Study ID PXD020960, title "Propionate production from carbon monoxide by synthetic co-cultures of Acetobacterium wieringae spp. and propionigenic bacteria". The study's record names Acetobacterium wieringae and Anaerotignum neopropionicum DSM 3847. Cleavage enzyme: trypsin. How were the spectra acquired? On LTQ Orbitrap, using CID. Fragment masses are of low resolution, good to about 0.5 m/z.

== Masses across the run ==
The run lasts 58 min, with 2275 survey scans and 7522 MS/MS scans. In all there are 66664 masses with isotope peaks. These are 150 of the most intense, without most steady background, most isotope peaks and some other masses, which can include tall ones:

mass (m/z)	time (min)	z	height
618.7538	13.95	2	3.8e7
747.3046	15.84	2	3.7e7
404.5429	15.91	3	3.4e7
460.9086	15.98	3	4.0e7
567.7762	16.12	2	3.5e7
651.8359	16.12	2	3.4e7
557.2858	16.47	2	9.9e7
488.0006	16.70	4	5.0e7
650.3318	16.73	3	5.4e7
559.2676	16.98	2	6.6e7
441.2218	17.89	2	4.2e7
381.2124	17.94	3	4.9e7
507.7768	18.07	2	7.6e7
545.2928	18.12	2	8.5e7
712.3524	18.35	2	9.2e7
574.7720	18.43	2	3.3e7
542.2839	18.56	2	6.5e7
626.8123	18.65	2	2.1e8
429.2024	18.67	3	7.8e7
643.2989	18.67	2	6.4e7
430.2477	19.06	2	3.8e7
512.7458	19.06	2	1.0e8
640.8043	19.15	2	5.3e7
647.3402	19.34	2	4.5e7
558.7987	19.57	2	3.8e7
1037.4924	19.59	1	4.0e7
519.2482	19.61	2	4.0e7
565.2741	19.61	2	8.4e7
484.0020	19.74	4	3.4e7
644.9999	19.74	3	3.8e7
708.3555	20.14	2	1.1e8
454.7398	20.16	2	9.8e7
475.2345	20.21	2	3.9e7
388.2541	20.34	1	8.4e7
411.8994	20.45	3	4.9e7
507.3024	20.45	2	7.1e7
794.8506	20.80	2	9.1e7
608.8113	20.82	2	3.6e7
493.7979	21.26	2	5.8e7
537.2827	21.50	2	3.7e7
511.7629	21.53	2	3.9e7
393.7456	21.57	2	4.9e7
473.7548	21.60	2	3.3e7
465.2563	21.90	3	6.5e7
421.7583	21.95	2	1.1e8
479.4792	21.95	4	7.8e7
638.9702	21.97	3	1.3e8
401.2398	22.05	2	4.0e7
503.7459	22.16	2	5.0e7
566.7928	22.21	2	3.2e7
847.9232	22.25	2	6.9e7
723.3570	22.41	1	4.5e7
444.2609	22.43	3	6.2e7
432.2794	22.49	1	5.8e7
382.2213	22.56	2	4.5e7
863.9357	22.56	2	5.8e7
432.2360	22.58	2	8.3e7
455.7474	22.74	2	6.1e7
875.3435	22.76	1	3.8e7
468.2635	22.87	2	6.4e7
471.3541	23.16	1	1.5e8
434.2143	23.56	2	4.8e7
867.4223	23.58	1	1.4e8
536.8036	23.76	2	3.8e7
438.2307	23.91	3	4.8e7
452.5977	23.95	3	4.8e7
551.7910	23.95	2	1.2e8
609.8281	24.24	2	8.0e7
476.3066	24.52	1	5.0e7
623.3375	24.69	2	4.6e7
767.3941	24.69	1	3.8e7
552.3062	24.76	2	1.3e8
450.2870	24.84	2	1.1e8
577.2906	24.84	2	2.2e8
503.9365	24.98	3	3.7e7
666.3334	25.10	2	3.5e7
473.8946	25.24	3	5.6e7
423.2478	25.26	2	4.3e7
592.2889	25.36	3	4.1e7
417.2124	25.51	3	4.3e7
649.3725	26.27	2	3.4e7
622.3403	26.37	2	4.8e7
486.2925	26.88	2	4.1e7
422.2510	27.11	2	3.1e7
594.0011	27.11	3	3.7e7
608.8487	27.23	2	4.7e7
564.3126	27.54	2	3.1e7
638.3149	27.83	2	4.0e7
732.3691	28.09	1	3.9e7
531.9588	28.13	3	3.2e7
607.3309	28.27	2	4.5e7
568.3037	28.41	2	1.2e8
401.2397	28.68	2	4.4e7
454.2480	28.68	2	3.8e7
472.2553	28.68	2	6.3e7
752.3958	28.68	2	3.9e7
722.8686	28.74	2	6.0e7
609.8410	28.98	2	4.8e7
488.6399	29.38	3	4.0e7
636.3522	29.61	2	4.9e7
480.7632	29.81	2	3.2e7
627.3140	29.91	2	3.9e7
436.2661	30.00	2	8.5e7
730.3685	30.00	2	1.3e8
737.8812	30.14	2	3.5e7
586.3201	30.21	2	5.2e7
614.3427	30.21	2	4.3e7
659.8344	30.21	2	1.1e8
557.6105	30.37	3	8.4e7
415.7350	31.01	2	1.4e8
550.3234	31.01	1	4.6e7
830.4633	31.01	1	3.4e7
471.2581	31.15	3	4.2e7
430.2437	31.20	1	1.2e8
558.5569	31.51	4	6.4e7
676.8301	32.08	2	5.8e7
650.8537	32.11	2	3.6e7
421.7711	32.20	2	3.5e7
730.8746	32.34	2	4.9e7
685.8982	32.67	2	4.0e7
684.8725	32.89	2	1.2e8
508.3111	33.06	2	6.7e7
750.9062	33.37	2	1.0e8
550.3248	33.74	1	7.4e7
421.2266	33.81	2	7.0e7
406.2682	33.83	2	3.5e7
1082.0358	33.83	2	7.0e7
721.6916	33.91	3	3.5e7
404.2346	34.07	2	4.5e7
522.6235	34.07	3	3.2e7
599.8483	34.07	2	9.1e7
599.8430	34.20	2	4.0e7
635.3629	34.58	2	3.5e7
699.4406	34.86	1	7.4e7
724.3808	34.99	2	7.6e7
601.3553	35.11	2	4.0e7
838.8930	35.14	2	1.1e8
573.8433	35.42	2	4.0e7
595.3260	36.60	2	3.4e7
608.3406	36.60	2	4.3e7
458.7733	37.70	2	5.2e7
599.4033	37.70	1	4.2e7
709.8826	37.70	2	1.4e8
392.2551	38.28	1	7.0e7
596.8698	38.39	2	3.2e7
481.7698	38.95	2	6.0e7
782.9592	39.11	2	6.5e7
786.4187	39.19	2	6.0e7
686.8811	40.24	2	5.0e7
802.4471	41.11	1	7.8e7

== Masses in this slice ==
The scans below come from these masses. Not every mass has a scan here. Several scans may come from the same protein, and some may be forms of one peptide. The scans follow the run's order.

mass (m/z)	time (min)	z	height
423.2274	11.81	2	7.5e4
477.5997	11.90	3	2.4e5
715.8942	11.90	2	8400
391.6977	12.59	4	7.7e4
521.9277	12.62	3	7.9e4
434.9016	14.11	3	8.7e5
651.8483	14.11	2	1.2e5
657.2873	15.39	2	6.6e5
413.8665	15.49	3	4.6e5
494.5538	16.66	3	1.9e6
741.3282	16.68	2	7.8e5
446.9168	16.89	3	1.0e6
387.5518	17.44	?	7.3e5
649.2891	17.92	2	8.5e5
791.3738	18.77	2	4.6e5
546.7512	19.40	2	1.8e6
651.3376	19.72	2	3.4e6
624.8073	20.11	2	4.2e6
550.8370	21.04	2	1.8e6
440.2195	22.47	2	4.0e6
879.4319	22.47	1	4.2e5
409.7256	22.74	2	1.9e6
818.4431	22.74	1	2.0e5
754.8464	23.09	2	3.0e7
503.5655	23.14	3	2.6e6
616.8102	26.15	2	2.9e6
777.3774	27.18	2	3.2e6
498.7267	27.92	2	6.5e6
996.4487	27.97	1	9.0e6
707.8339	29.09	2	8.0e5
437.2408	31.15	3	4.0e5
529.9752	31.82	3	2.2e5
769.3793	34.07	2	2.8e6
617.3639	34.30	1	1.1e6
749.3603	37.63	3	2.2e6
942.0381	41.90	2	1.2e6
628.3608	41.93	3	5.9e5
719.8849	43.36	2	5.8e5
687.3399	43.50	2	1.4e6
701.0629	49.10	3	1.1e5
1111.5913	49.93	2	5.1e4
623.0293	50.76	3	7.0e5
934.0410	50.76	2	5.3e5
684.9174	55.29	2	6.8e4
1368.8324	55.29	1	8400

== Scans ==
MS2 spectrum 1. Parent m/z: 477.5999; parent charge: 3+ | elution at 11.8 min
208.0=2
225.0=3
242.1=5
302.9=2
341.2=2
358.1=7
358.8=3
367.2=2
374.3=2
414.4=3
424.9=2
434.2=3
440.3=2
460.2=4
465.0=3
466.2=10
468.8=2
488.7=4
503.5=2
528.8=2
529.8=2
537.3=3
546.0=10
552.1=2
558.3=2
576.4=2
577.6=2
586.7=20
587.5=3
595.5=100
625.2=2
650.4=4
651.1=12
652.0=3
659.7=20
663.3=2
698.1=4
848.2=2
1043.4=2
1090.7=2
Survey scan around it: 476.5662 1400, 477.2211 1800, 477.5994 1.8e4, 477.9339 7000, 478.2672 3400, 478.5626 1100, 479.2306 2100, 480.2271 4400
Annotated peaks: 503.5 is y4+; 302.9 is y5++; 367.2 is y6++; 848.2 is y7+; 488.7 is y8++; 546.0 is y9++; 595.5 is y10++; 659.7 is y11++; 242.1 is b2+; 698.1 is b6+; 414.4 is b7++; 650.4 is y11-H2O++; 651.1 is y11-NH3++; 225.0 is b2-NH3+; 586.7 is y10-NH3++ or y10-H2O++
Assignment: IQVNKDETEVKK
Match confidence: confident
From: Stage 0 sporulation family protein (LNN31_19080, A0ABY6HE75, Acetobacterium wieringae)

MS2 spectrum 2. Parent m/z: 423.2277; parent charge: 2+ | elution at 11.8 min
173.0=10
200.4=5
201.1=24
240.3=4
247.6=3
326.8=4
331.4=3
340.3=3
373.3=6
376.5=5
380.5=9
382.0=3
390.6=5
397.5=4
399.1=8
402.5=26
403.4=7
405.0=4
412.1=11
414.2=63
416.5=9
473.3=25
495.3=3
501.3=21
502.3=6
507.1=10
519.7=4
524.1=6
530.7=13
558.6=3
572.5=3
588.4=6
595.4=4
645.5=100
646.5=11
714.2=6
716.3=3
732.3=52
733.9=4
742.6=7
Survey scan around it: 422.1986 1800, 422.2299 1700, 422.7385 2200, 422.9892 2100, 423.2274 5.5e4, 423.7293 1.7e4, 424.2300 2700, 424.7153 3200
Annotated peaks: 402.5 is y4+; 473.3 is y5+; 588.4 is y6+; 645.5 is y7+; 732.3 is y8+; 201.1 is b2+; 373.3 is b4+; 501.3 is b6+; 572.5 is b7+; 240.3 is b3-H2O+; 173.0 is a2+; 414.2 is precursor-H2O++; 403.4 is y4+ iso1; 502.3 is b6+ iso1; 646.5 is y7+ iso1
Assignment: ISGDAGAVR
Match confidence: confident
From: Propanediol utilization microcompartment protein PduB (pduB, A0A1F2PF52, Acetobacterium wieringae)

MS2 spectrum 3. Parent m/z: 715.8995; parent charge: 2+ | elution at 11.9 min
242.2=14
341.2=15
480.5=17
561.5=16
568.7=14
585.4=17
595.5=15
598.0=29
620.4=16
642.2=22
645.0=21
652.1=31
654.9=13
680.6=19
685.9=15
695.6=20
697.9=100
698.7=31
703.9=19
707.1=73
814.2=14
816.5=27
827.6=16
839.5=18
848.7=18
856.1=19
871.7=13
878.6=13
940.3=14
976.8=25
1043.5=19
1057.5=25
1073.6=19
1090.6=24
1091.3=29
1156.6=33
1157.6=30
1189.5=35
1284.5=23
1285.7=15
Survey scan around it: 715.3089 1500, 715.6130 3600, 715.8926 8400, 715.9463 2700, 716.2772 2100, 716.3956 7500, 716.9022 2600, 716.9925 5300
Same neutral mass as scan 1, at another charge and at about the same time. Recurring here: that scan's b2+, y7+ and y10++.
Annotated peaks: 848.7 is y7+; 976.8 is y8+; 1090.6 is y9+; 1189.5 is y10+; 595.5 is y10++; 242.2 is b2+; 341.2 is b3+; 827.6 is b7+; 1057.5 is b9+; 1156.6 is b10+; 1284.5 is b11+; 1073.6 is y9-NH3+; 707.1 is precursor-H2O++; 1157.6 is b10+ iso1
Assignment: IQVNKDETEVKK
Match confidence: confident
From: Stage 0 sporulation family protein (LNN31_19080, A0ABY6HE75, Acetobacterium wieringae)

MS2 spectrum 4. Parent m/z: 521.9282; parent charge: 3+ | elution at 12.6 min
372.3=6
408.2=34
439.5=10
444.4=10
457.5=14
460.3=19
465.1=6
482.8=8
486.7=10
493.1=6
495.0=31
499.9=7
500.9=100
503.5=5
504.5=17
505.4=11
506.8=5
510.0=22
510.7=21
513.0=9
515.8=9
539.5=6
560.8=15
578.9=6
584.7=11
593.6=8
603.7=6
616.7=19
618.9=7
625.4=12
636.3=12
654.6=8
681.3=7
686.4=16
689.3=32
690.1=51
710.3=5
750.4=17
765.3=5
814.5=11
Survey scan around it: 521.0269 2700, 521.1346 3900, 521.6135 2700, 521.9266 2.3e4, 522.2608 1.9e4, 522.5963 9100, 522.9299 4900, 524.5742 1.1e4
Annotated peaks: 408.2 is y4+; 636.3 is y6+; 750.4 is y7+; 504.5 is y9++; 560.8 is y10++; 625.4 is y11++; 689.3 is y12++; 686.4 is b6+; 814.5 is b7+; 578.9 is b10++
Assignment: GEKELEKNDIGM[+15.9949]GK
Match confidence: confident
From: Copper amine oxidase-like N-terminal domain-containing protein (CLNEO_22080, A0A136WCP2, Anaerotignum neopropionicum)

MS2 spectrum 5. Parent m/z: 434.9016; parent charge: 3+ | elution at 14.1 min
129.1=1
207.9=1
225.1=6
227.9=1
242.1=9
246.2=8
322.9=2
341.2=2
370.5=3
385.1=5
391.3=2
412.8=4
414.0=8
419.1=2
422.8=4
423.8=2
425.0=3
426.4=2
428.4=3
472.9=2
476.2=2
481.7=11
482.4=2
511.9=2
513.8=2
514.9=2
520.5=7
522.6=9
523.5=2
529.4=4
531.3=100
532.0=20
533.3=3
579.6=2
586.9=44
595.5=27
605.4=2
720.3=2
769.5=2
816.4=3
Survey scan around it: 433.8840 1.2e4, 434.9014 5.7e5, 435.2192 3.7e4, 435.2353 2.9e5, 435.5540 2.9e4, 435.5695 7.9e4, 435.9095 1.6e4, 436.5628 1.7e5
Compared with scan 1, the neutral mass is about 128.09 Da lighter. Recurring here: scan 1's b2+ and b7++. Shifted by that mass, divided by the ion's charge: that scan's y7+ to 720.3 (y6+ here), y8++ to 425.0 (y7++ here), y9++ to 481.7 (y8++ here), y10++ to 531.3 (y9++ here), y11++ to 595.5 (y10++ here).
Annotated peaks: 246.2 is y2+; 476.2 is y4+; 720.3 is y6+; 425.0 is y7++; 481.7 is y8++; 531.3 is y9++; 595.5 is y10++; 242.1 is b2+; 341.2 is b3+; 414.0 is b7++; 529.4 is b9++; 225.1 is b2-NH3+; 522.6 is y9-H2O++ or y9-NH3++
Assignment: IQVNKDETEVK
Match confidence: confident
From: Stage 0 sporulation family protein (LNN31_19080, A0ABY6HE75, Acetobacterium wieringae)

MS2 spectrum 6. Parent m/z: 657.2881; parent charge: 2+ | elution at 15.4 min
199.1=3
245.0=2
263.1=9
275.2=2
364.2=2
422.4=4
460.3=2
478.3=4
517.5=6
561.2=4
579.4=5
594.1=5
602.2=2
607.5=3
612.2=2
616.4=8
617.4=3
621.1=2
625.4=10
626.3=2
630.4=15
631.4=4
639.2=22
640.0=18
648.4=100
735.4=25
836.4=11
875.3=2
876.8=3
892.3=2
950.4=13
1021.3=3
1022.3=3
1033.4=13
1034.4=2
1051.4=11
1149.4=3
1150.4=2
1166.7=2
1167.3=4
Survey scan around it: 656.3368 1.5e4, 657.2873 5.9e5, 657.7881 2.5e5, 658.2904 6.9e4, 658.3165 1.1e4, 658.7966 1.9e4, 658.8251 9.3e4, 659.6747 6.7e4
Annotated peaks: 275.2 is y2+; 422.4 is y3+; 735.4 is y6+; 836.4 is y7+; 950.4 is y8+; 1051.4 is y9+; 263.1 is b2+; 364.2 is b3+; 478.3 is b4+; 579.4 is b5+; 892.3 is b8+; 1167.3 is b10+; 630.4 is y5-H2O+; 1033.4 is y9-H2O+; 245.0 is b2-H2O+; 460.3 is b4-H2O+; 561.2 is b5-H2O+; 875.3 is b8-NH3+; 1021.3 is b9-H2O+; 1022.3 is b9-NH3+
Assignment: M[+15.9949]DTNTSPEFQK
Match confidence: confident
From: Anti-sigma factor antagonist (btrV, A0A1F2PGQ3, Acetobacterium wieringae)

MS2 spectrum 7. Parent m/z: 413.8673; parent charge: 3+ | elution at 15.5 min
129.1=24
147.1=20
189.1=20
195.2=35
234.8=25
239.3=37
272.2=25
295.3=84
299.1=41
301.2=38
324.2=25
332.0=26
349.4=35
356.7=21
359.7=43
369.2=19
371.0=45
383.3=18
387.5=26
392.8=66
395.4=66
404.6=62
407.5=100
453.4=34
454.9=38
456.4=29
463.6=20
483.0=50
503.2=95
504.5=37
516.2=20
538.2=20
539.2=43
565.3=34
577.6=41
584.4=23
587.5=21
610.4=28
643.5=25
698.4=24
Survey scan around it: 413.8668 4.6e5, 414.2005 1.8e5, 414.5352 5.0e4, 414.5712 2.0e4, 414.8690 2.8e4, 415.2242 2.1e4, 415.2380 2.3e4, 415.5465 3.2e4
Annotated peaks: no assignments
Assignment: none found

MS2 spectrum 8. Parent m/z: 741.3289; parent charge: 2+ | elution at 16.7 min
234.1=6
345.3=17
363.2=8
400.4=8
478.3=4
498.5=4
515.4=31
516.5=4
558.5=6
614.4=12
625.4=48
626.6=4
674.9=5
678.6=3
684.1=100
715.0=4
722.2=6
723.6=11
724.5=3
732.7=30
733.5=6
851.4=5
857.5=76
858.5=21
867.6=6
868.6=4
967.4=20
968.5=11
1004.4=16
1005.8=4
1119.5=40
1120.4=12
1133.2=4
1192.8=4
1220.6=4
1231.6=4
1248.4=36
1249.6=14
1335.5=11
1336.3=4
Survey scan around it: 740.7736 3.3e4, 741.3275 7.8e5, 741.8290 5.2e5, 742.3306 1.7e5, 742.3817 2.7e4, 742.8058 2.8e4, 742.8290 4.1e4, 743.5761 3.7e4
Annotated peaks: 234.1 is y2+; 363.2 is y3+; 478.3 is y4+; 625.4 is y5+; 967.4 is y8+; 684.1 is y11++; 400.4 is b3+; 515.4 is b4+; 614.4 is b5+; 857.5 is b7+; 1004.4 is b8+; 1119.5 is b9+; 1248.4 is b10+; 1335.5 is b11+; 345.3 is y3-H2O+; 722.2 is y6-H2O+; 851.4 is y7-NH3+; 1192.8 is y10-H2O+; 674.9 is y11-H2O++; 1231.6 is b10-NH3+; 1220.6 is a10+; 732.7 is precursor-H2O++; 516.5 is b4+ iso1; 858.5 is b7+ iso1; 968.5 is y8+ iso1; 1120.4 is b9+ iso1; 1249.6 is b10+ iso1
Assignment: DRQDVQDFDESK
Match confidence: confident
From: Uncharacterized protein (CLNEO_29000, A0A136WB57, Anaerotignum neopropionicum)

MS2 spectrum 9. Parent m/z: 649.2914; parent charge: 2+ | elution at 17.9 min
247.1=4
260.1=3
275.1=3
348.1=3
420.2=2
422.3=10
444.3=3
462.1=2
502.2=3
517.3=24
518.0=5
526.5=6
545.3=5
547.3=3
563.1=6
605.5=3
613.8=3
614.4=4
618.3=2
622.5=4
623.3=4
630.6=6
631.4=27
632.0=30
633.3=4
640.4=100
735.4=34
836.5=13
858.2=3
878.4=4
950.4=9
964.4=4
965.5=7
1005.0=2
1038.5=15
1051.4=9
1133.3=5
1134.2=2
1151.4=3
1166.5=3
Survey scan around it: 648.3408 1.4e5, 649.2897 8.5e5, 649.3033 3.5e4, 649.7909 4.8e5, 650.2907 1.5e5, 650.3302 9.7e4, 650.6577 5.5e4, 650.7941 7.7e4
Compared with scan 6, this peptide measures about 15.99 Da lighter. The peaks in common include scan 6's y2+, y3+, y6+, y7+, y8+ and y9+. Moved by the same mass: that scan's b2+ to 247.1, b3+ to 348.1, b4+ to 462.1, b5+ to 563.1, b10+ to 1151.4.
Annotated peaks: 275.1 is y2+; 422.3 is y3+; 735.4 is y6+; 836.5 is y7+; 950.4 is y8+; 1051.4 is y9+; 1166.5 is y10+; 247.1 is b2+; 348.1 is b3+; 462.1 is b4+; 563.1 is b5+; 1151.4 is b10+; 631.4 is y5-NH3+; 517.3 is y9-H2O++; 444.3 is b4-H2O+; 545.3 is b5-H2O+; 640.4 is precursor-H2O++
Assignment: MDTNTSPEFQK
Match confidence: confident
From: Anti-sigma factor antagonist (btrV, A0A1F2PGQ3, Acetobacterium wieringae)

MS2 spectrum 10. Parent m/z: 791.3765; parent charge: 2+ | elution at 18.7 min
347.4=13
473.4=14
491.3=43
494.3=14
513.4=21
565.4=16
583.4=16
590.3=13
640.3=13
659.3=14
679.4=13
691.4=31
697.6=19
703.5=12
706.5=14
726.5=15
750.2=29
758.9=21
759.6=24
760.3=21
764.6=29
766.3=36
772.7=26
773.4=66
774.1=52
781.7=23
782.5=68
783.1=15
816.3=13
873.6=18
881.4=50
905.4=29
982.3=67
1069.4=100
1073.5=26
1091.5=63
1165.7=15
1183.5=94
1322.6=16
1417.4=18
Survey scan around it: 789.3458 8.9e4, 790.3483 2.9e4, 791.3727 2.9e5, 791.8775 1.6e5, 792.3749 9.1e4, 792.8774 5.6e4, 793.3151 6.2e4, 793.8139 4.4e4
Annotated peaks: 347.4 is y3+; 494.3 is y4+; 565.4 is y5+; 679.4 is y6+; 766.3 is y7+; 881.4 is y8+; 982.3 is y9+; 1069.4 is y10+; 1183.5 is y11+; 706.5 is y13++; 513.4 is b5+; 816.3 is b8+; 1322.6 is b13+; 1417.4 is b14-H2O+; 583.4 is b6-NH3+ or y11-H2O++; 782.5 is precursor-H2O++
Assignment: VADLNSTDSNAM[+15.9949]SLK
Match confidence: confident
From: Cell division protein ZapA (zapA, A0A136WE17, Anaerotignum neopropionicum)

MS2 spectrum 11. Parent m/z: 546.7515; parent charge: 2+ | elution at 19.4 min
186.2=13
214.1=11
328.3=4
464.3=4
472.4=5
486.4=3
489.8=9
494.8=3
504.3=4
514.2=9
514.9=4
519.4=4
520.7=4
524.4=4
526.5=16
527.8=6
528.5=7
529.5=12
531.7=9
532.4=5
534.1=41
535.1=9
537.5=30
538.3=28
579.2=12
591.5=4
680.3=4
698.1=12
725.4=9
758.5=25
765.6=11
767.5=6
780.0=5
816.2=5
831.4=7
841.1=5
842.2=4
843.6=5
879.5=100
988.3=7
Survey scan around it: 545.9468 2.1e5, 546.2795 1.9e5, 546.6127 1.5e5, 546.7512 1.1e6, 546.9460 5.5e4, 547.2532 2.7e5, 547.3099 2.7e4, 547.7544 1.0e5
Annotated peaks: 464.3 is y4+; 579.2 is y5+; 765.6 is y6+; 879.5 is y7+; 489.8 is y8++; 214.1 is b2+; 328.3 is b3+; 514.2 is b4+; 758.5 is b6+; 186.2 is a2+; 831.4 is a7+; 537.5 is precursor-H2O++
Assignment: NVNWDETSK
Match confidence: confident
From: Copper amine oxidase-like N-terminal domain-containing protein (CLNEO_22080, A0A136WCP2, Anaerotignum neopropionicum)

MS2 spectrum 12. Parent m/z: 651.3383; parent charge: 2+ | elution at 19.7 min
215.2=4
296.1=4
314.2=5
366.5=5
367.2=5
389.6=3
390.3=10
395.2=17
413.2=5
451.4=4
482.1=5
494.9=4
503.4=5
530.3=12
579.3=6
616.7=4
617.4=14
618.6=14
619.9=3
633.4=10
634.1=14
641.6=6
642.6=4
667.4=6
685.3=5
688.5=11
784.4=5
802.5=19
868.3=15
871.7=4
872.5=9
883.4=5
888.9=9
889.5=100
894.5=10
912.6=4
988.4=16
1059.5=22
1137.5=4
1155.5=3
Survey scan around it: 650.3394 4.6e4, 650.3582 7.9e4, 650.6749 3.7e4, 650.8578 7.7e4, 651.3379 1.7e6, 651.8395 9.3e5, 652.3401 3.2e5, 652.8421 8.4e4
Annotated peaks: 390.3 is y3+; 503.4 is y4+; 617.4 is y5+; 688.5 is y6+; 802.5 is y7+; 889.5 is y8+; 988.4 is y9+; 494.9 is y9++; 1059.5 is y10+; 530.3 is y10++; 314.2 is b3+; 413.2 is b4+; 685.3 is b7+; 912.6 is b9+; 784.4 is y7-H2O+; 872.5 is y8-NH3+; 296.1 is b3-H2O+; 395.2 is b4-H2O+; 482.1 is b5-H2O+; 667.4 is b7-H2O+; 894.5 is b9-H2O+; 1137.5 is b11-H2O+; 215.2 is a2+
Assignment: EIAVSNANLNEK
Match confidence: confident
From: Copper amine oxidase-like N-terminal domain-containing protein (CLNEO_22080, A0A136WCP2, Anaerotignum neopropionicum)

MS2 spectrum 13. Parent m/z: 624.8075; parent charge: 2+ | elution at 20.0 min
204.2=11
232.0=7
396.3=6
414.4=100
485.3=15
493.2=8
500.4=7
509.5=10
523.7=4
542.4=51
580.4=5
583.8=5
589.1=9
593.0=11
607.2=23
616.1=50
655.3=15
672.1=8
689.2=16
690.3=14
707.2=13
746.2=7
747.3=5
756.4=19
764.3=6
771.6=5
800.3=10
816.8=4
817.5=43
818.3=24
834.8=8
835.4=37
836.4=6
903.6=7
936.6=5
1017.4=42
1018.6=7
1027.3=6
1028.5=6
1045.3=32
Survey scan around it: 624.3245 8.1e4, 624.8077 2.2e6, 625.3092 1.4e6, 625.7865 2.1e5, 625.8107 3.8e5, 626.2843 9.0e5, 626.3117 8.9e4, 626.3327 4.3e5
Annotated peaks: 204.2 is y2+; 414.4 is y4+; 485.3 is y5+; 542.4 is y6+; 655.3 is y7+; 756.4 is y8+; 903.6 is y9+; 1017.4 is y10+; 509.5 is y10++; 589.1 is y11++; 232.0 is b2+; 493.2 is b4+; 707.2 is b6+; 764.3 is b7+; 835.4 is b8+; 1045.3 is b10+; 396.3 is y4-H2O+; 580.4 is y11-H2O++; 689.2 is b6-H2O+; 746.2 is b7-H2O+; 1027.3 is b10-H2O+; 1028.5 is b10-NH3+; 616.1 is precursor-H2O++; 836.4 is b8+ iso1
Assignment: AC[+57.0215]NM[+15.9949]TLGAPIGK
Match confidence: confident
From: Propanediol utilization microcompartment protein PduB (pduB, A0A1F2PF52, Acetobacterium wieringae)

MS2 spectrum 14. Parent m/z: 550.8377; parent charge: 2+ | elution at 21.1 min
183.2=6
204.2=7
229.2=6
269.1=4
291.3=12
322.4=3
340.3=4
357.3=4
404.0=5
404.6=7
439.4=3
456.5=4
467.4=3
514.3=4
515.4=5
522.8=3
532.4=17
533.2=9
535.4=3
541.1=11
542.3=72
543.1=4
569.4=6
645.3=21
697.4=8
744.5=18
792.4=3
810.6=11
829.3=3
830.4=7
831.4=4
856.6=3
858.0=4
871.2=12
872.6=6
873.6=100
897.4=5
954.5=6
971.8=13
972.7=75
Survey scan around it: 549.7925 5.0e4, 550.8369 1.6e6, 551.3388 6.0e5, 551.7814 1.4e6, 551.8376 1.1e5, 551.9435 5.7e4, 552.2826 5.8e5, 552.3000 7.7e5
Annotated peaks: 204.2 is y2+; 291.3 is y3+; 532.4 is y5+; 645.3 is y6+; 744.5 is y7+; 873.6 is y8+; 972.7 is y9+; 357.3 is b3+; 456.5 is b4+; 569.4 is b5+; 697.4 is b6+; 810.6 is b7+; 897.4 is b8+; 514.3 is y5-H2O+; 515.4 is y5-NH3+; 856.6 is y8-NH3+; 340.3 is b3-NH3+; 439.4 is b4-NH3+; 792.4 is b7-H2O+; 542.3 is precursor-H2O++
Assignment: KVEVIQISGK
Match confidence: confident
From: Uncharacterized protein (CLNEO_29000, A0A136WB57, Anaerotignum neopropionicum)

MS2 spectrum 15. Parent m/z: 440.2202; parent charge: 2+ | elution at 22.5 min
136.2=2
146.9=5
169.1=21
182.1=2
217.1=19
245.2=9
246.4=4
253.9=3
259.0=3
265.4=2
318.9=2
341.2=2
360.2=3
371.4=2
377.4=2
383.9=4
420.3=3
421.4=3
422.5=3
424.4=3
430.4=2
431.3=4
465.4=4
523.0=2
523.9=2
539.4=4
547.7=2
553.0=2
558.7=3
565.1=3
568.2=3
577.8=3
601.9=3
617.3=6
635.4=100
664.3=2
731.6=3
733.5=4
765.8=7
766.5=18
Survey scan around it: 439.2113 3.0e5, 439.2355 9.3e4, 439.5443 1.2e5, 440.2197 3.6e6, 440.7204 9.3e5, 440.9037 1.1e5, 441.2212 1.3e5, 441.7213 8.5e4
Annotated peaks: 377.4 is y3+; 635.4 is y5+; 766.5 is y6+; 245.2 is b2+; 733.5 is b6+; 360.2 is y3-NH3+; 617.3 is y5-H2O+; 217.1 is a2+
Assignment: LMEEVMK
Match confidence: confident
From: Propanediol utilization microcompartment protein PduB (pduB, A0A1F2PF52, Acetobacterium wieringae)

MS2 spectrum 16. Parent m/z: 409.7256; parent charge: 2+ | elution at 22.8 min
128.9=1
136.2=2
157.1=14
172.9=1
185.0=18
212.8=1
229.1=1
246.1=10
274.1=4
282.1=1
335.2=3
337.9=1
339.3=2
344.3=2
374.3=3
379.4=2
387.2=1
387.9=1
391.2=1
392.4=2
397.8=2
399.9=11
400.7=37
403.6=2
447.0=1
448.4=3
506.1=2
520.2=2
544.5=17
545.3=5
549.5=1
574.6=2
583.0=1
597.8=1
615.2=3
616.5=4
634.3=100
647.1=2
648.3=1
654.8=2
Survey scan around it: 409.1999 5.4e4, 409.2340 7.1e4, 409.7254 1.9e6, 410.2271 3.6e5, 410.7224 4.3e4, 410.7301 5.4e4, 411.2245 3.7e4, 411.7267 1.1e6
Annotated peaks: 335.2 is y3+; 448.4 is y4+; 634.3 is y6+; 374.3 is y7++; 185.0 is b2+; 615.2 is b6+; 616.5 is y6-H2O+; 157.1 is a2+; 400.7 is precursor-H2O++
Assignment: AIGEIMGK
Match confidence: confident
From: Copper amine oxidase-like N-terminal domain-containing protein (CLNEO_22080, A0A136WCP2, Anaerotignum neopropionicum)

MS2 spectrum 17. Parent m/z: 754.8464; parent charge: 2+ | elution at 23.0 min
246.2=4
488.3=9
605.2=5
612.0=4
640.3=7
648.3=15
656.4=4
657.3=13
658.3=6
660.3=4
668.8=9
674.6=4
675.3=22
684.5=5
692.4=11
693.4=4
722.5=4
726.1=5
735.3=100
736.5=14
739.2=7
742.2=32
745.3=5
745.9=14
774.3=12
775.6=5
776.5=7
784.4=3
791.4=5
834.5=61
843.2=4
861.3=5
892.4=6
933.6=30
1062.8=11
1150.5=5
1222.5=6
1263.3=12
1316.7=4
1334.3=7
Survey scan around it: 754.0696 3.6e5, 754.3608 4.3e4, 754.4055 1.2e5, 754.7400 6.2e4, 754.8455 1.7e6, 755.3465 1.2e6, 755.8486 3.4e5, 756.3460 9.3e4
Annotated peaks: 246.2 is y2+; 488.3 is y4+; 648.3 is y5+; 735.3 is y6+; 834.5 is y7+; 933.6 is y8+; 1062.8 is y9+; 1222.5 is y10+; 612.0 is y10++; 668.8 is y11++; 675.3 is b6+; 774.3 is b7+; 861.3 is b8+; 1150.5 is b10+; 1263.3 is b11+; 657.3 is b6-H2O+; 843.2 is b8-H2O+; 1316.7 is b12-H2O+; 745.9 is precursor-H2O++; 736.5 is y6+ iso1
Assignment: ATNC[+57.0215]EVVSC[+57.0215]ELAR
Match confidence: confident
From: Propanediol utilization microcompartment protein PduB (pduB, A0A1F2PF52, Acetobacterium wieringae)

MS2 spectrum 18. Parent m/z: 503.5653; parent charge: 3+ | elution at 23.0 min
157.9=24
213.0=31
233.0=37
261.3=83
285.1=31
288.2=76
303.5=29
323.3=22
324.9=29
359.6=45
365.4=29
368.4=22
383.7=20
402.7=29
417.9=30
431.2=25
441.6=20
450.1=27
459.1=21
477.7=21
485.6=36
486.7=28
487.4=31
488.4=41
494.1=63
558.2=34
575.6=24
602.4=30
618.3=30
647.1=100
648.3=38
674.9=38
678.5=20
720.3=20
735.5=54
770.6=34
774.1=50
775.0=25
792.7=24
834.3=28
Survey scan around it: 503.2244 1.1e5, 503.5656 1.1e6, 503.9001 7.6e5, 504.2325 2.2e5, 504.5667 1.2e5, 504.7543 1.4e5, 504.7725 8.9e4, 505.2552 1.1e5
The same neutral mass as scan 17, in a different charge state and at about the same time. Recurring here: scan 17's y4+, y6+ and y7+.
Annotated peaks: 488.4 is y4+; 324.9 is y5++; 735.5 is y6+; 368.4 is y6++; 834.3 is y7+; 417.9 is y7++; 431.2 is b8++; 575.6 is b10++; 558.2 is b5-H2O+
Assignment: ATNC[+57.0215]EVVSC[+57.0215]ELAR
Match confidence: probable
From: Propanediol utilization microcompartment protein PduB (pduB, A0A1F2PF52, Acetobacterium wieringae)

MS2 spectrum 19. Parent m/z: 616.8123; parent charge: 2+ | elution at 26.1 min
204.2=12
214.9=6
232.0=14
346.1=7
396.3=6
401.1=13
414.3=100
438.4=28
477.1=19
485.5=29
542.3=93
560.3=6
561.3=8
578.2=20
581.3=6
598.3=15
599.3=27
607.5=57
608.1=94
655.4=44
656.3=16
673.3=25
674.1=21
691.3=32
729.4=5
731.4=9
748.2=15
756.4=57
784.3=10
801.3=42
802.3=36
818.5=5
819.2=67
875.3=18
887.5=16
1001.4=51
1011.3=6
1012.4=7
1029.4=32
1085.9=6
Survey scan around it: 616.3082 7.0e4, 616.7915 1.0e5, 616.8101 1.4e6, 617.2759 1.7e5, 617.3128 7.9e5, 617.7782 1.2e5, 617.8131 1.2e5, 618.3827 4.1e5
Relative to scan 13, this peptide measures about 15.99 Da lighter. Shared peaks include scan 13's b2+, y2+, y4+, y5+, y6+, y7+ and y8+. Moved by the same mass: scan 13's b4+ to 477.1, b6+ to 691.3, b7+ to 748.2, b8+ to 819.2, b10+ to 1029.4.
Annotated peaks: 204.2 is y2+; 414.3 is y4+; 485.5 is y5+; 542.3 is y6+; 655.4 is y7+; 756.4 is y8+; 887.5 is y9+; 1001.4 is y10+; 581.3 is y11++; 232.0 is b2+; 346.1 is b3+; 477.1 is b4+; 578.2 is b5+; 691.3 is b6+; 748.2 is b7+; 819.2 is b8+; 1029.4 is b10+; 396.3 is y4-H2O+; 214.9 is b2-NH3+; 560.3 is b5-H2O+; 561.3 is b5-NH3+; 673.3 is b6-H2O+; 801.3 is b8-H2O+; 1012.4 is b10-NH3+; 608.1 is precursor-H2O++; 656.3 is y7+ iso1
Assignment: AC[+57.0215]NMTLGAPIGK
Match confidence: confident
From: Propanediol utilization microcompartment protein PduB (pduB, A0A1F2PF52, Acetobacterium wieringae)

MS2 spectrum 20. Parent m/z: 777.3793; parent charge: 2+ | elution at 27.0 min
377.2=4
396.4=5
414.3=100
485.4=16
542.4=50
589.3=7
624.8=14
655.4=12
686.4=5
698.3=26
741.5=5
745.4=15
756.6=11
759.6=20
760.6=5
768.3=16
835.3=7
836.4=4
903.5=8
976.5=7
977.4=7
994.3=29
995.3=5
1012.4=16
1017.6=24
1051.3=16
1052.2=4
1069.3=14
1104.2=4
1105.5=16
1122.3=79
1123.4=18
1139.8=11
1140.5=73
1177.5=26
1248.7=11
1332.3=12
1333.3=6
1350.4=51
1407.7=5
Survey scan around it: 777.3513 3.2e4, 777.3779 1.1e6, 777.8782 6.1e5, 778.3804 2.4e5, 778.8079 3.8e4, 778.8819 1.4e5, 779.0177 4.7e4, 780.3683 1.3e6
Relative to scan 13, this peptide measures about 305.14 Da heavier. The peaks in common include that scan's y4+, y5+, y6+, y7+, y8+, y9+, y10+ and y11++. Shifted by that mass: that scan's b6+ to 1012.4 (b9+ here), b7+ to 1069.3 (b10+ here), b8+ to 1140.5 (b11+ here), b10+ to 1350.4 (b13+ here).
Annotated peaks: 414.3 is y4+; 485.4 is y5+; 542.4 is y6+; 655.4 is y7+; 756.6 is y8+; 903.5 is y9+; 1017.6 is y10+; 1177.5 is y11+; 589.3 is y11++; 1248.7 is y12+; 624.8 is y12++; 698.3 is y13++; 377.2 is b4+; 1012.4 is b9+; 1069.3 is b10+; 1140.5 is b11+; 1350.4 is b13+; 1407.7 is b14+; 396.4 is y4-H2O+; 994.3 is b9-H2O+; 1051.3 is b10-H2O+; 1122.3 is b11-H2O+; 768.3 is precursor-H2O++; 1052.2 is b10-H2O+ iso1
Assignment: ASFAC[+57.0215]NM[+15.9949]TLGAPIGK
Match confidence: confident
From: Propanediol utilization microcompartment protein PduB (pduB, A0A1F2PF52, Acetobacterium wieringae)

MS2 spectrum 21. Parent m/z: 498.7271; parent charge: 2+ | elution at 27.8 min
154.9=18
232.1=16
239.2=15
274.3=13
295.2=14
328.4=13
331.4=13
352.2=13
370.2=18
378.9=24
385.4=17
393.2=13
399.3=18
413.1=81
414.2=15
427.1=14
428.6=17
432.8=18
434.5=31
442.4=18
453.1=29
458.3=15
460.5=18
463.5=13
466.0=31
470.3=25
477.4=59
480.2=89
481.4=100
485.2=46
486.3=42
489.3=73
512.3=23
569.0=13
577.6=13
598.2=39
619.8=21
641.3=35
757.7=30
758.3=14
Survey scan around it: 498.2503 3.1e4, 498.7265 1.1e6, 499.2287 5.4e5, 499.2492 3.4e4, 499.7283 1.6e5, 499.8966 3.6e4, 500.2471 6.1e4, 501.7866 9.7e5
Annotated peaks: 399.3 is y3+; 512.3 is y4+; 641.3 is y5+; 485.2 is b5+; 598.2 is b6+; 758.3 is b7+; 239.2 is y2+ or b3-H2O+; 489.3 is precursor-H2O++
Assignment: AANVELC[+57.0215]GY
Match confidence: confident
From: Propanediol utilization microcompartment protein PduB (pduB, A0A1F2PF52, Acetobacterium wieringae)

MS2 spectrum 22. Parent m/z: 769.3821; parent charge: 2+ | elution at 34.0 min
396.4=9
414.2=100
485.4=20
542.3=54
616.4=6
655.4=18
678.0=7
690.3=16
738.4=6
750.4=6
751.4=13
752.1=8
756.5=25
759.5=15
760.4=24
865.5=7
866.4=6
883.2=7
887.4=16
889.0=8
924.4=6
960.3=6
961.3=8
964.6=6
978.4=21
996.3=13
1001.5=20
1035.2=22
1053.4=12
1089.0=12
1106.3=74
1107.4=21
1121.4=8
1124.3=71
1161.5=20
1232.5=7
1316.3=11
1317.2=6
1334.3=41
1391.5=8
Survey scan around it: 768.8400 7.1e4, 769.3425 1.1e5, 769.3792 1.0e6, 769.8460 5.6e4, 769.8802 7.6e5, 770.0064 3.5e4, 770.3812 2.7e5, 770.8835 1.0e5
Against scan 20, this peptide measures about 15.99 Da lighter. The peaks in common include that scan's y4+, y5+, y6+, y7+ and y8+. Shifted by that mass: that scan's b9+ to 996.3, b10+ to 1053.4, b11+ to 1124.3, b13+ to 1334.3, b14+ to 1391.5.
Annotated peaks: 414.2 is y4+; 485.4 is y5+; 542.3 is y6+; 655.4 is y7+; 756.5 is y8+; 887.4 is y9+; 1001.5 is y10+; 1161.5 is y11+; 1232.5 is y12+; 690.3 is y13++; 883.2 is b8+; 996.3 is b9+; 1053.4 is b10+; 1124.3 is b11+; 1334.3 is b13+; 1391.5 is b14+; 738.4 is y8-H2O+; 865.5 is b8-H2O+; 978.4 is b9-H2O+; 1035.2 is b10-H2O+; 1106.3 is b11-H2O+; 760.4 is precursor-H2O++
Assignment: ASFAC[+57.0215]NMTLGAPIGK
Match confidence: confident
From: Propanediol utilization microcompartment protein PduB (pduB, A0A1F2PF52, Acetobacterium wieringae)

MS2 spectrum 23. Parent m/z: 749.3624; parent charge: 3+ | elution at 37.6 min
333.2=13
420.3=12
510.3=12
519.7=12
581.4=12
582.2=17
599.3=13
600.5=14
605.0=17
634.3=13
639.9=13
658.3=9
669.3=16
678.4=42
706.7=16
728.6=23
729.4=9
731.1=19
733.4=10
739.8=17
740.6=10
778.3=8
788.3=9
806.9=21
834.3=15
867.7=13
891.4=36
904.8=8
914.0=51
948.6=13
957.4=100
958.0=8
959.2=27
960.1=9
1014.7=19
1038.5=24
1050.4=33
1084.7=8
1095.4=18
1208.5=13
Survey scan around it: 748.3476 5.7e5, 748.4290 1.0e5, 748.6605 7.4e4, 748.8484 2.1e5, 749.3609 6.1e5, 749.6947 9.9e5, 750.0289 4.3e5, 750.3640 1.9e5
Annotated peaks: 333.2 is y3+; 420.3 is y4+; 634.3 is y6+; 834.3 is y8+; 891.4 is y9+; 1038.5 is y10+; 519.7 is y10++; 1095.4 is b12+; 1208.5 is b13+; 605.0 is b13++; 678.4 is b14++; 706.7 is b15++; 806.9 is b17++; 914.0 is b19++; 957.4 is b20++; 1050.4 is b22++; 669.3 is b14-H2O++; 904.8 is b19-H2O++; 948.6 is b20-H2O++
Assignment: DTEGGAGHGSLIIFGAEDVSDAK
Match confidence: probable
From: Propanediol utilization microcompartment protein PduB (pduB, A0A1F2PF52, Acetobacterium wieringae)

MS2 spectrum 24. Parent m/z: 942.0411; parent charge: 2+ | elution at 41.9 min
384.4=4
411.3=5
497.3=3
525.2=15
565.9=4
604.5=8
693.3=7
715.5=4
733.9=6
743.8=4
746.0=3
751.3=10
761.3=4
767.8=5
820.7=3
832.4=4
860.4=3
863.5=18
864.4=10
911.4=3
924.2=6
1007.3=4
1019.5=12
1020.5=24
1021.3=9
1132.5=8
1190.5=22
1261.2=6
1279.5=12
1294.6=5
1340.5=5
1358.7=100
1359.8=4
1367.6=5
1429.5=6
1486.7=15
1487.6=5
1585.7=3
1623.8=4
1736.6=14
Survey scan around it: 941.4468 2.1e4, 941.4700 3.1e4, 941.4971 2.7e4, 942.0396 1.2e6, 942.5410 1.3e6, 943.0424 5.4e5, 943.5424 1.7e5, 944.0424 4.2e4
Annotated peaks: 751.3 is y7+; 1020.5 is y10+; 1190.5 is y12+; 1358.7 is y14+; 1429.5 is y15+; 715.5 is y15++; 1486.7 is y16+; 743.8 is y16++; 1585.7 is y17+; 525.2 is b6+; 693.3 is b8+; 863.5 is b10+; 1019.5 is b12+; 1132.5 is b13+; 1279.5 is b14+; 1623.8 is b18+; 1736.6 is b19+; 1340.5 is y14-H2O+; 497.3 is a6+; 604.5 is y6+ or b7-H2O+; 1021.3 is y10+ iso1; 1359.8 is y14+ iso1; 1487.6 is y16+ iso1
Assignment: AIIVGAPAGIGVLM[+15.9949]SDAALK
Match confidence: confident
From: Propanediol utilization microcompartment protein PduB (pduB, A0A1F2PF52, Acetobacterium wieringae)

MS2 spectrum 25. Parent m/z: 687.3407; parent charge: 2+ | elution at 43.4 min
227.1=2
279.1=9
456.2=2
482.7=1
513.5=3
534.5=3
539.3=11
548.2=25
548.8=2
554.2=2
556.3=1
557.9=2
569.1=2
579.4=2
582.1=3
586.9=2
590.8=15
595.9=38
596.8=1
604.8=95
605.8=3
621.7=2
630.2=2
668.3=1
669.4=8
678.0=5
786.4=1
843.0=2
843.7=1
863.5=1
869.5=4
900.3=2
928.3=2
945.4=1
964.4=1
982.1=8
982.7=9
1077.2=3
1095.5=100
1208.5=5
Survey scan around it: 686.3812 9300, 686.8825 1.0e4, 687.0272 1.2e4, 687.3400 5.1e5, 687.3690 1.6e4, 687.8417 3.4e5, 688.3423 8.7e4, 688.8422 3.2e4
Relative to scan 23, this peptide measures about 872.40 Da lighter. Recurring here: scan 23's b12+, b13+ and b13++.
Annotated peaks: 279.1 is y2+; 630.2 is y13++; 869.5 is b10+; 982.7 is b11+; 1095.5 is b12+; 548.2 is b12++; 1208.5 is b13+; 604.8 is b13++; 1077.2 is b12-H2O+; 539.3 is b12-H2O++; 595.9 is b13-H2O++
Assignment: DTEGGAGHGSLIIF
Match confidence: confident
From: Propanediol utilization microcompartment protein PduB (pduB, A0A1F2PF52, Acetobacterium wieringae)

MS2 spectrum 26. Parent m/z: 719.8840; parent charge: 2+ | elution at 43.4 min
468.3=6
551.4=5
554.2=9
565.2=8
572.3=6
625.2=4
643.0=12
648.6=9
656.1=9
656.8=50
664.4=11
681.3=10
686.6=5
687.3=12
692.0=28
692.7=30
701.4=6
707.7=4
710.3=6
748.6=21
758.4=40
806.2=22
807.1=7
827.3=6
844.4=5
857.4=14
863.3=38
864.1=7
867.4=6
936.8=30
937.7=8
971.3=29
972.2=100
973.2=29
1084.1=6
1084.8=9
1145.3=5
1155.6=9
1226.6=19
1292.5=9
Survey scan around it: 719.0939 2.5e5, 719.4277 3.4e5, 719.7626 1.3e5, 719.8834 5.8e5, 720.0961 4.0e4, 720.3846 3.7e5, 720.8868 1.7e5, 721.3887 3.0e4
Annotated peaks: 572.3 is y4+; 687.3 is y5+; 758.4 is y6+; 857.4 is y7+; 971.3 is y8+; 1084.8 is y9+; 1155.6 is y10+; 1226.6 is y11+; 468.3 is b5+; 681.3 is b7+; 867.4 is b9+; 1292.5 is b12+; 554.2 is y4-H2O+; 565.2 is b6-NH3+; 664.4 is b7-NH3+
Assignment: VLAALNVADDYFK
Match confidence: confident
From: Cell division protein ZapA (zapA, A0A136WE17, Anaerotignum neopropionicum)

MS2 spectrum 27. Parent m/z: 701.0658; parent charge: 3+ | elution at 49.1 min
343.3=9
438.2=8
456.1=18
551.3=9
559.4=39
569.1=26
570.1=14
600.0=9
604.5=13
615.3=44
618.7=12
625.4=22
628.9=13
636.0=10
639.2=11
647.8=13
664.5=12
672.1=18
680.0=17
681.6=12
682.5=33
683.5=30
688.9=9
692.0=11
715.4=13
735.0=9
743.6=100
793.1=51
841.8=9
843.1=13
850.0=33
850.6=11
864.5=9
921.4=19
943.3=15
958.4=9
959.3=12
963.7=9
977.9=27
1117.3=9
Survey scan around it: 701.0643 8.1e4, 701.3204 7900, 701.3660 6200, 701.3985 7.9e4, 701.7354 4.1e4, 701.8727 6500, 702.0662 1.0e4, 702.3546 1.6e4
Annotated peaks: 604.5 is y6+; 864.5 is y8+; 963.7 is y9+; 680.0 is y14++; 850.0 is y18++; 615.3 is b6+; 793.1 is b17++; 921.4 is b20++; 715.4 is y15++ or a8+; 743.6 is b8+ or y16++
Assignment: AFAIIVGAPAGIGVLM[+15.9949]SDAALK
Match confidence: probable
From: Propanediol utilization microcompartment protein PduB (pduB, A0A1F2PF52, Acetobacterium wieringae)

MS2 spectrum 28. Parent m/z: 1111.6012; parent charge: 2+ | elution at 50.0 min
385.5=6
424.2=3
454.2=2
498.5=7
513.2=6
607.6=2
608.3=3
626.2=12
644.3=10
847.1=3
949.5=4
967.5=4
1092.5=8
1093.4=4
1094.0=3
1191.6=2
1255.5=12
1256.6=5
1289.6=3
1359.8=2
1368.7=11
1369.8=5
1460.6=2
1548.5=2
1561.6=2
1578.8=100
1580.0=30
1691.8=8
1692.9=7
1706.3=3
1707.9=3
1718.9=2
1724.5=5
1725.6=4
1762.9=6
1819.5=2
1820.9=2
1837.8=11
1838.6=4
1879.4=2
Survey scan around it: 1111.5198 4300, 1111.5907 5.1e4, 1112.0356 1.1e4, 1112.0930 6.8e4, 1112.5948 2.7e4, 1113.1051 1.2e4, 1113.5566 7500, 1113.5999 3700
Annotated peaks: 498.5 is y4+; 1092.5 is y9+; 1255.5 is y10+; 1368.7 is y11+; 1578.8 is y13+; 1691.8 is y14+; 1762.9 is y15+; 644.3 is b7+; 967.5 is b10+; 1359.8 is b13+; 1460.6 is b14+; 1837.8 is b17+; 513.2 is b6-H2O+; 626.2 is b7-H2O+; 949.5 is b10-H2O+; 1707.9 is b16-NH3+; 1820.9 is b17-NH3+; 1093.4 is y9+ iso1; 1256.6 is y10+ iso1; 1369.8 is y11+ iso1; 1692.9 is y14+ iso1; 1838.6 is b17+ iso1
Assignment: TDGSVALPILYNDTTYLPLR
Match confidence: probable
From: Copper amine oxidase-like N-terminal domain-containing protein (CLNEO_22080, A0A136WCP2, Anaerotignum neopropionicum)

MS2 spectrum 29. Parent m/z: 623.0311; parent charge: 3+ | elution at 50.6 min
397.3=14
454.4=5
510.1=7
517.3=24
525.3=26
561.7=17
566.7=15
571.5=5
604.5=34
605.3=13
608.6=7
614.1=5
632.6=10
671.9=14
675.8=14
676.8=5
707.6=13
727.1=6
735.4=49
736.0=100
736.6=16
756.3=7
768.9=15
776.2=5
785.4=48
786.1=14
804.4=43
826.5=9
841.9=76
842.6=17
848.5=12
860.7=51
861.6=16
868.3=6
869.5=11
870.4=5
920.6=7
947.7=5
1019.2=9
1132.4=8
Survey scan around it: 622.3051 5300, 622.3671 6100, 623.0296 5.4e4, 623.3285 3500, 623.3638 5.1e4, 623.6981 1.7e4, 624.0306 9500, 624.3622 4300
Compared with scan 24, the neutral mass is about 16.00 Da lighter. Recurring here: scan 24's b6+. Moved by the same mass, divided by the ion's charge: that scan's y7+ to 735.4, y15++ to 707.6, y16++ to 736.0.
Annotated peaks: 517.3 is y5+; 604.5 is y6+; 735.4 is y7+; 848.5 is y8+; 947.7 is y9+; 671.9 is y14++; 707.6 is y15++; 736.0 is y16++; 785.4 is y17++; 841.9 is y18++; 397.3 is b4+; 454.4 is b5+; 525.3 is b6+; 920.6 is b11+; 566.7 is b13++; 632.6 is b14++; 675.8 is b15++; 768.9 is b17++; 804.4 is b18++; 860.7 is b19++; 727.1 is y16-H2O++; 605.3 is y6+ iso1
Assignment: AIIVGAPAGIGVLMSDAALK
Match confidence: confident
From: Propanediol utilization microcompartment protein PduB (pduB, A0A1F2PF52, Acetobacterium wieringae)

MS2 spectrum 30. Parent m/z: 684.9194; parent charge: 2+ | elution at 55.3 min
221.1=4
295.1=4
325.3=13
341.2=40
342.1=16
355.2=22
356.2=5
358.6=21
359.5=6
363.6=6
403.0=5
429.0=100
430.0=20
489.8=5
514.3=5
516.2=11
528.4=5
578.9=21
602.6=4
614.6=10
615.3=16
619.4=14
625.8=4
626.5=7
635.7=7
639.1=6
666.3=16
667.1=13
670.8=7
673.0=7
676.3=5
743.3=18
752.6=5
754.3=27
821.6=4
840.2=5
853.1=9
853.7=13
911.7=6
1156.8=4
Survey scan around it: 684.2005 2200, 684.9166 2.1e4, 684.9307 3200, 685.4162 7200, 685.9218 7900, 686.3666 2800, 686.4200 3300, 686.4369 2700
Annotated peaks: 754.3 is y9+; 853.1 is y10+; 403.0 is b4+; 516.2 is b5+; 615.3 is b6+; 743.3 is b8+; 840.2 is b9+; 911.7 is b10+
Assignment: AFAIIVGAPAGIGVL
Match confidence: probable
From: Propanediol utilization microcompartment protein PduB (pduB, A0A1F2PF52, Acetobacterium wieringae)

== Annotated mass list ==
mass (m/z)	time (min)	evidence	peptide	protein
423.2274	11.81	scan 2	ISGDAGAVR	pduB
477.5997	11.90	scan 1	IQVNKDETEVKK	Stage 0 sporulation family protein (A0ABY6HE75)
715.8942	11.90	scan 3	IQVNKDETEVKK	Stage 0 sporulation family protein (A0ABY6HE75)
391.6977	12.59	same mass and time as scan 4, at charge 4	GEKELEKNDIGM[+15.9949]GK	Copper amine oxidase-like N-terminal domain-containing protein (A0A136WCP2)
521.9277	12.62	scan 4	GEKELEKNDIGM[+15.9949]GK	Copper amine oxidase-like N-terminal domain-containing protein (A0A136WCP2)
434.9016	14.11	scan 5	IQVNKDETEVK	Stage 0 sporulation family protein (A0ABY6HE75)
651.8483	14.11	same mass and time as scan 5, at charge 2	IQVNKDETEVK	Stage 0 sporulation family protein (A0ABY6HE75)
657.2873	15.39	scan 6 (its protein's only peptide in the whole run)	M[+15.9949]DTNTSPEFQK	btrV (rests on one peptide)
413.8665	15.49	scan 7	unlabelled	-
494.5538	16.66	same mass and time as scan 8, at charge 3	DRQDVQDFDESK	Uncharacterized protein (A0A136WB57)
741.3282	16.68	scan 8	DRQDVQDFDESK	Uncharacterized protein (A0A136WB57)
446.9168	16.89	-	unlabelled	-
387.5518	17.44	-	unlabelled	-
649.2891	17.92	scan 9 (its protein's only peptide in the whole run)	MDTNTSPEFQK	btrV (rests on one peptide)
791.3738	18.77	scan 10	VADLNSTDSNAM[+15.9949]SLK	zapA
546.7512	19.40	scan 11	NVNWDETSK	Copper amine oxidase-like N-terminal domain-containing protein (A0A136WCP2)
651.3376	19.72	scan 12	EIAVSNANLNEK	Copper amine oxidase-like N-terminal domain-containing protein (A0A136WCP2)
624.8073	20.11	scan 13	AC[+57.0215]NM[+15.9949]TLGAPIGK	pduB
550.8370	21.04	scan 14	KVEVIQISGK	Uncharacterized protein (A0A136WB57)
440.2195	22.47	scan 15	LMEEVMK	pduB
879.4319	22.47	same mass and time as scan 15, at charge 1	LMEEVMK	pduB
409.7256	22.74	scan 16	AIGEIMGK	Copper amine oxidase-like N-terminal domain-containing protein (A0A136WCP2)
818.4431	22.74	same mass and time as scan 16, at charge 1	AIGEIMGK	Copper amine oxidase-like N-terminal domain-containing protein (A0A136WCP2)
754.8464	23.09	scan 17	ATNC[+57.0215]EVVSC[+57.0215]ELAR	pduB
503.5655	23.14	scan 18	ATNC[+57.0215]EVVSC[+57.0215]ELAR	pduB
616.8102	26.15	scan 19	AC[+57.0215]NMTLGAPIGK	pduB
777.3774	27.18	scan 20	ASFAC[+57.0215]NM[+15.9949]TLGAPIGK	pduB
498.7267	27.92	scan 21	AANVELC[+57.0215]GY	pduB
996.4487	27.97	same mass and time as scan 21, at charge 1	AANVELC[+57.0215]GY	pduB
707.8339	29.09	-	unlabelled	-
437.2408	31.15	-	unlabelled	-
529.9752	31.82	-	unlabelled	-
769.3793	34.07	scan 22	ASFAC[+57.0215]NMTLGAPIGK	pduB
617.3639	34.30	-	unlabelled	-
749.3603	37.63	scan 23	DTEGGAGHGSLIIFGAEDVSDAK	pduB
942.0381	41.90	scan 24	AIIVGAPAGIGVLM[+15.9949]SDAALK	pduB
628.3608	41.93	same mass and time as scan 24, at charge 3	AIIVGAPAGIGVLM[+15.9949]SDAALK	pduB
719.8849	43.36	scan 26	VLAALNVADDYFK	zapA
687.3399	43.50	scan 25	DTEGGAGHGSLIIF	pduB
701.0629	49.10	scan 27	AFAIIVGAPAGIGVLM[+15.9949]SDAALK	pduB
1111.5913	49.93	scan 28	TDGSVALPILYNDTTYLPLR	Copper amine oxidase-like N-terminal domain-containing protein (A0A136WCP2)
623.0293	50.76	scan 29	AIIVGAPAGIGVLMSDAALK	pduB
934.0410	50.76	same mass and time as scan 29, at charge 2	AIIVGAPAGIGVLMSDAALK	pduB
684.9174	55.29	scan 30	AFAIIVGAPAGIGVL	pduB
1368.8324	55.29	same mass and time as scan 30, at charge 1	AFAIIVGAPAGIGVL	pduB

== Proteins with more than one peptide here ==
- Scans 1, 3 and 5: 2 peptides of Stage 0 sporulation family protein (LNN31_19080, A0ABY6HE75, Acetobacterium wieringae). These scans cover residues 250-261 of its 279 residues.
- Scans 2, 13, 15, 17, 18, 19, 20, 21, 22, 23, 24, 25, 27, 29 and 30: 11 peptides of Propanediol utilization microcompartment protein PduB (pduB, A0A1F2PF52, Acetobacterium wieringae). These scans cover residues 9-15, 93-128, 161-206 and 224-232 of its 261 residues.
- Scans 4, 11, 12, 16 and 28: 5 peptides of Copper amine oxidase-like N-terminal domain-containing protein (CLNEO_22080, A0A136WCP2, Anaerotignum neopropionicum). These scans cover residues 92-128, 236-249 and 252-263 of its 402 residues.
- Scans 8 and 14: 2 peptides of Uncharacterized protein (CLNEO_29000, A0A136WB57, Anaerotignum neopropionicum). These scans cover residues 83-94 and 136-145 of its 156 residues.
- Scans 10 and 26: 2 peptides of Cell division protein ZapA (zapA, A0A136WE17, Anaerotignum neopropionicum). These scans cover residues 55-67 and 148-162 of its 182 residues.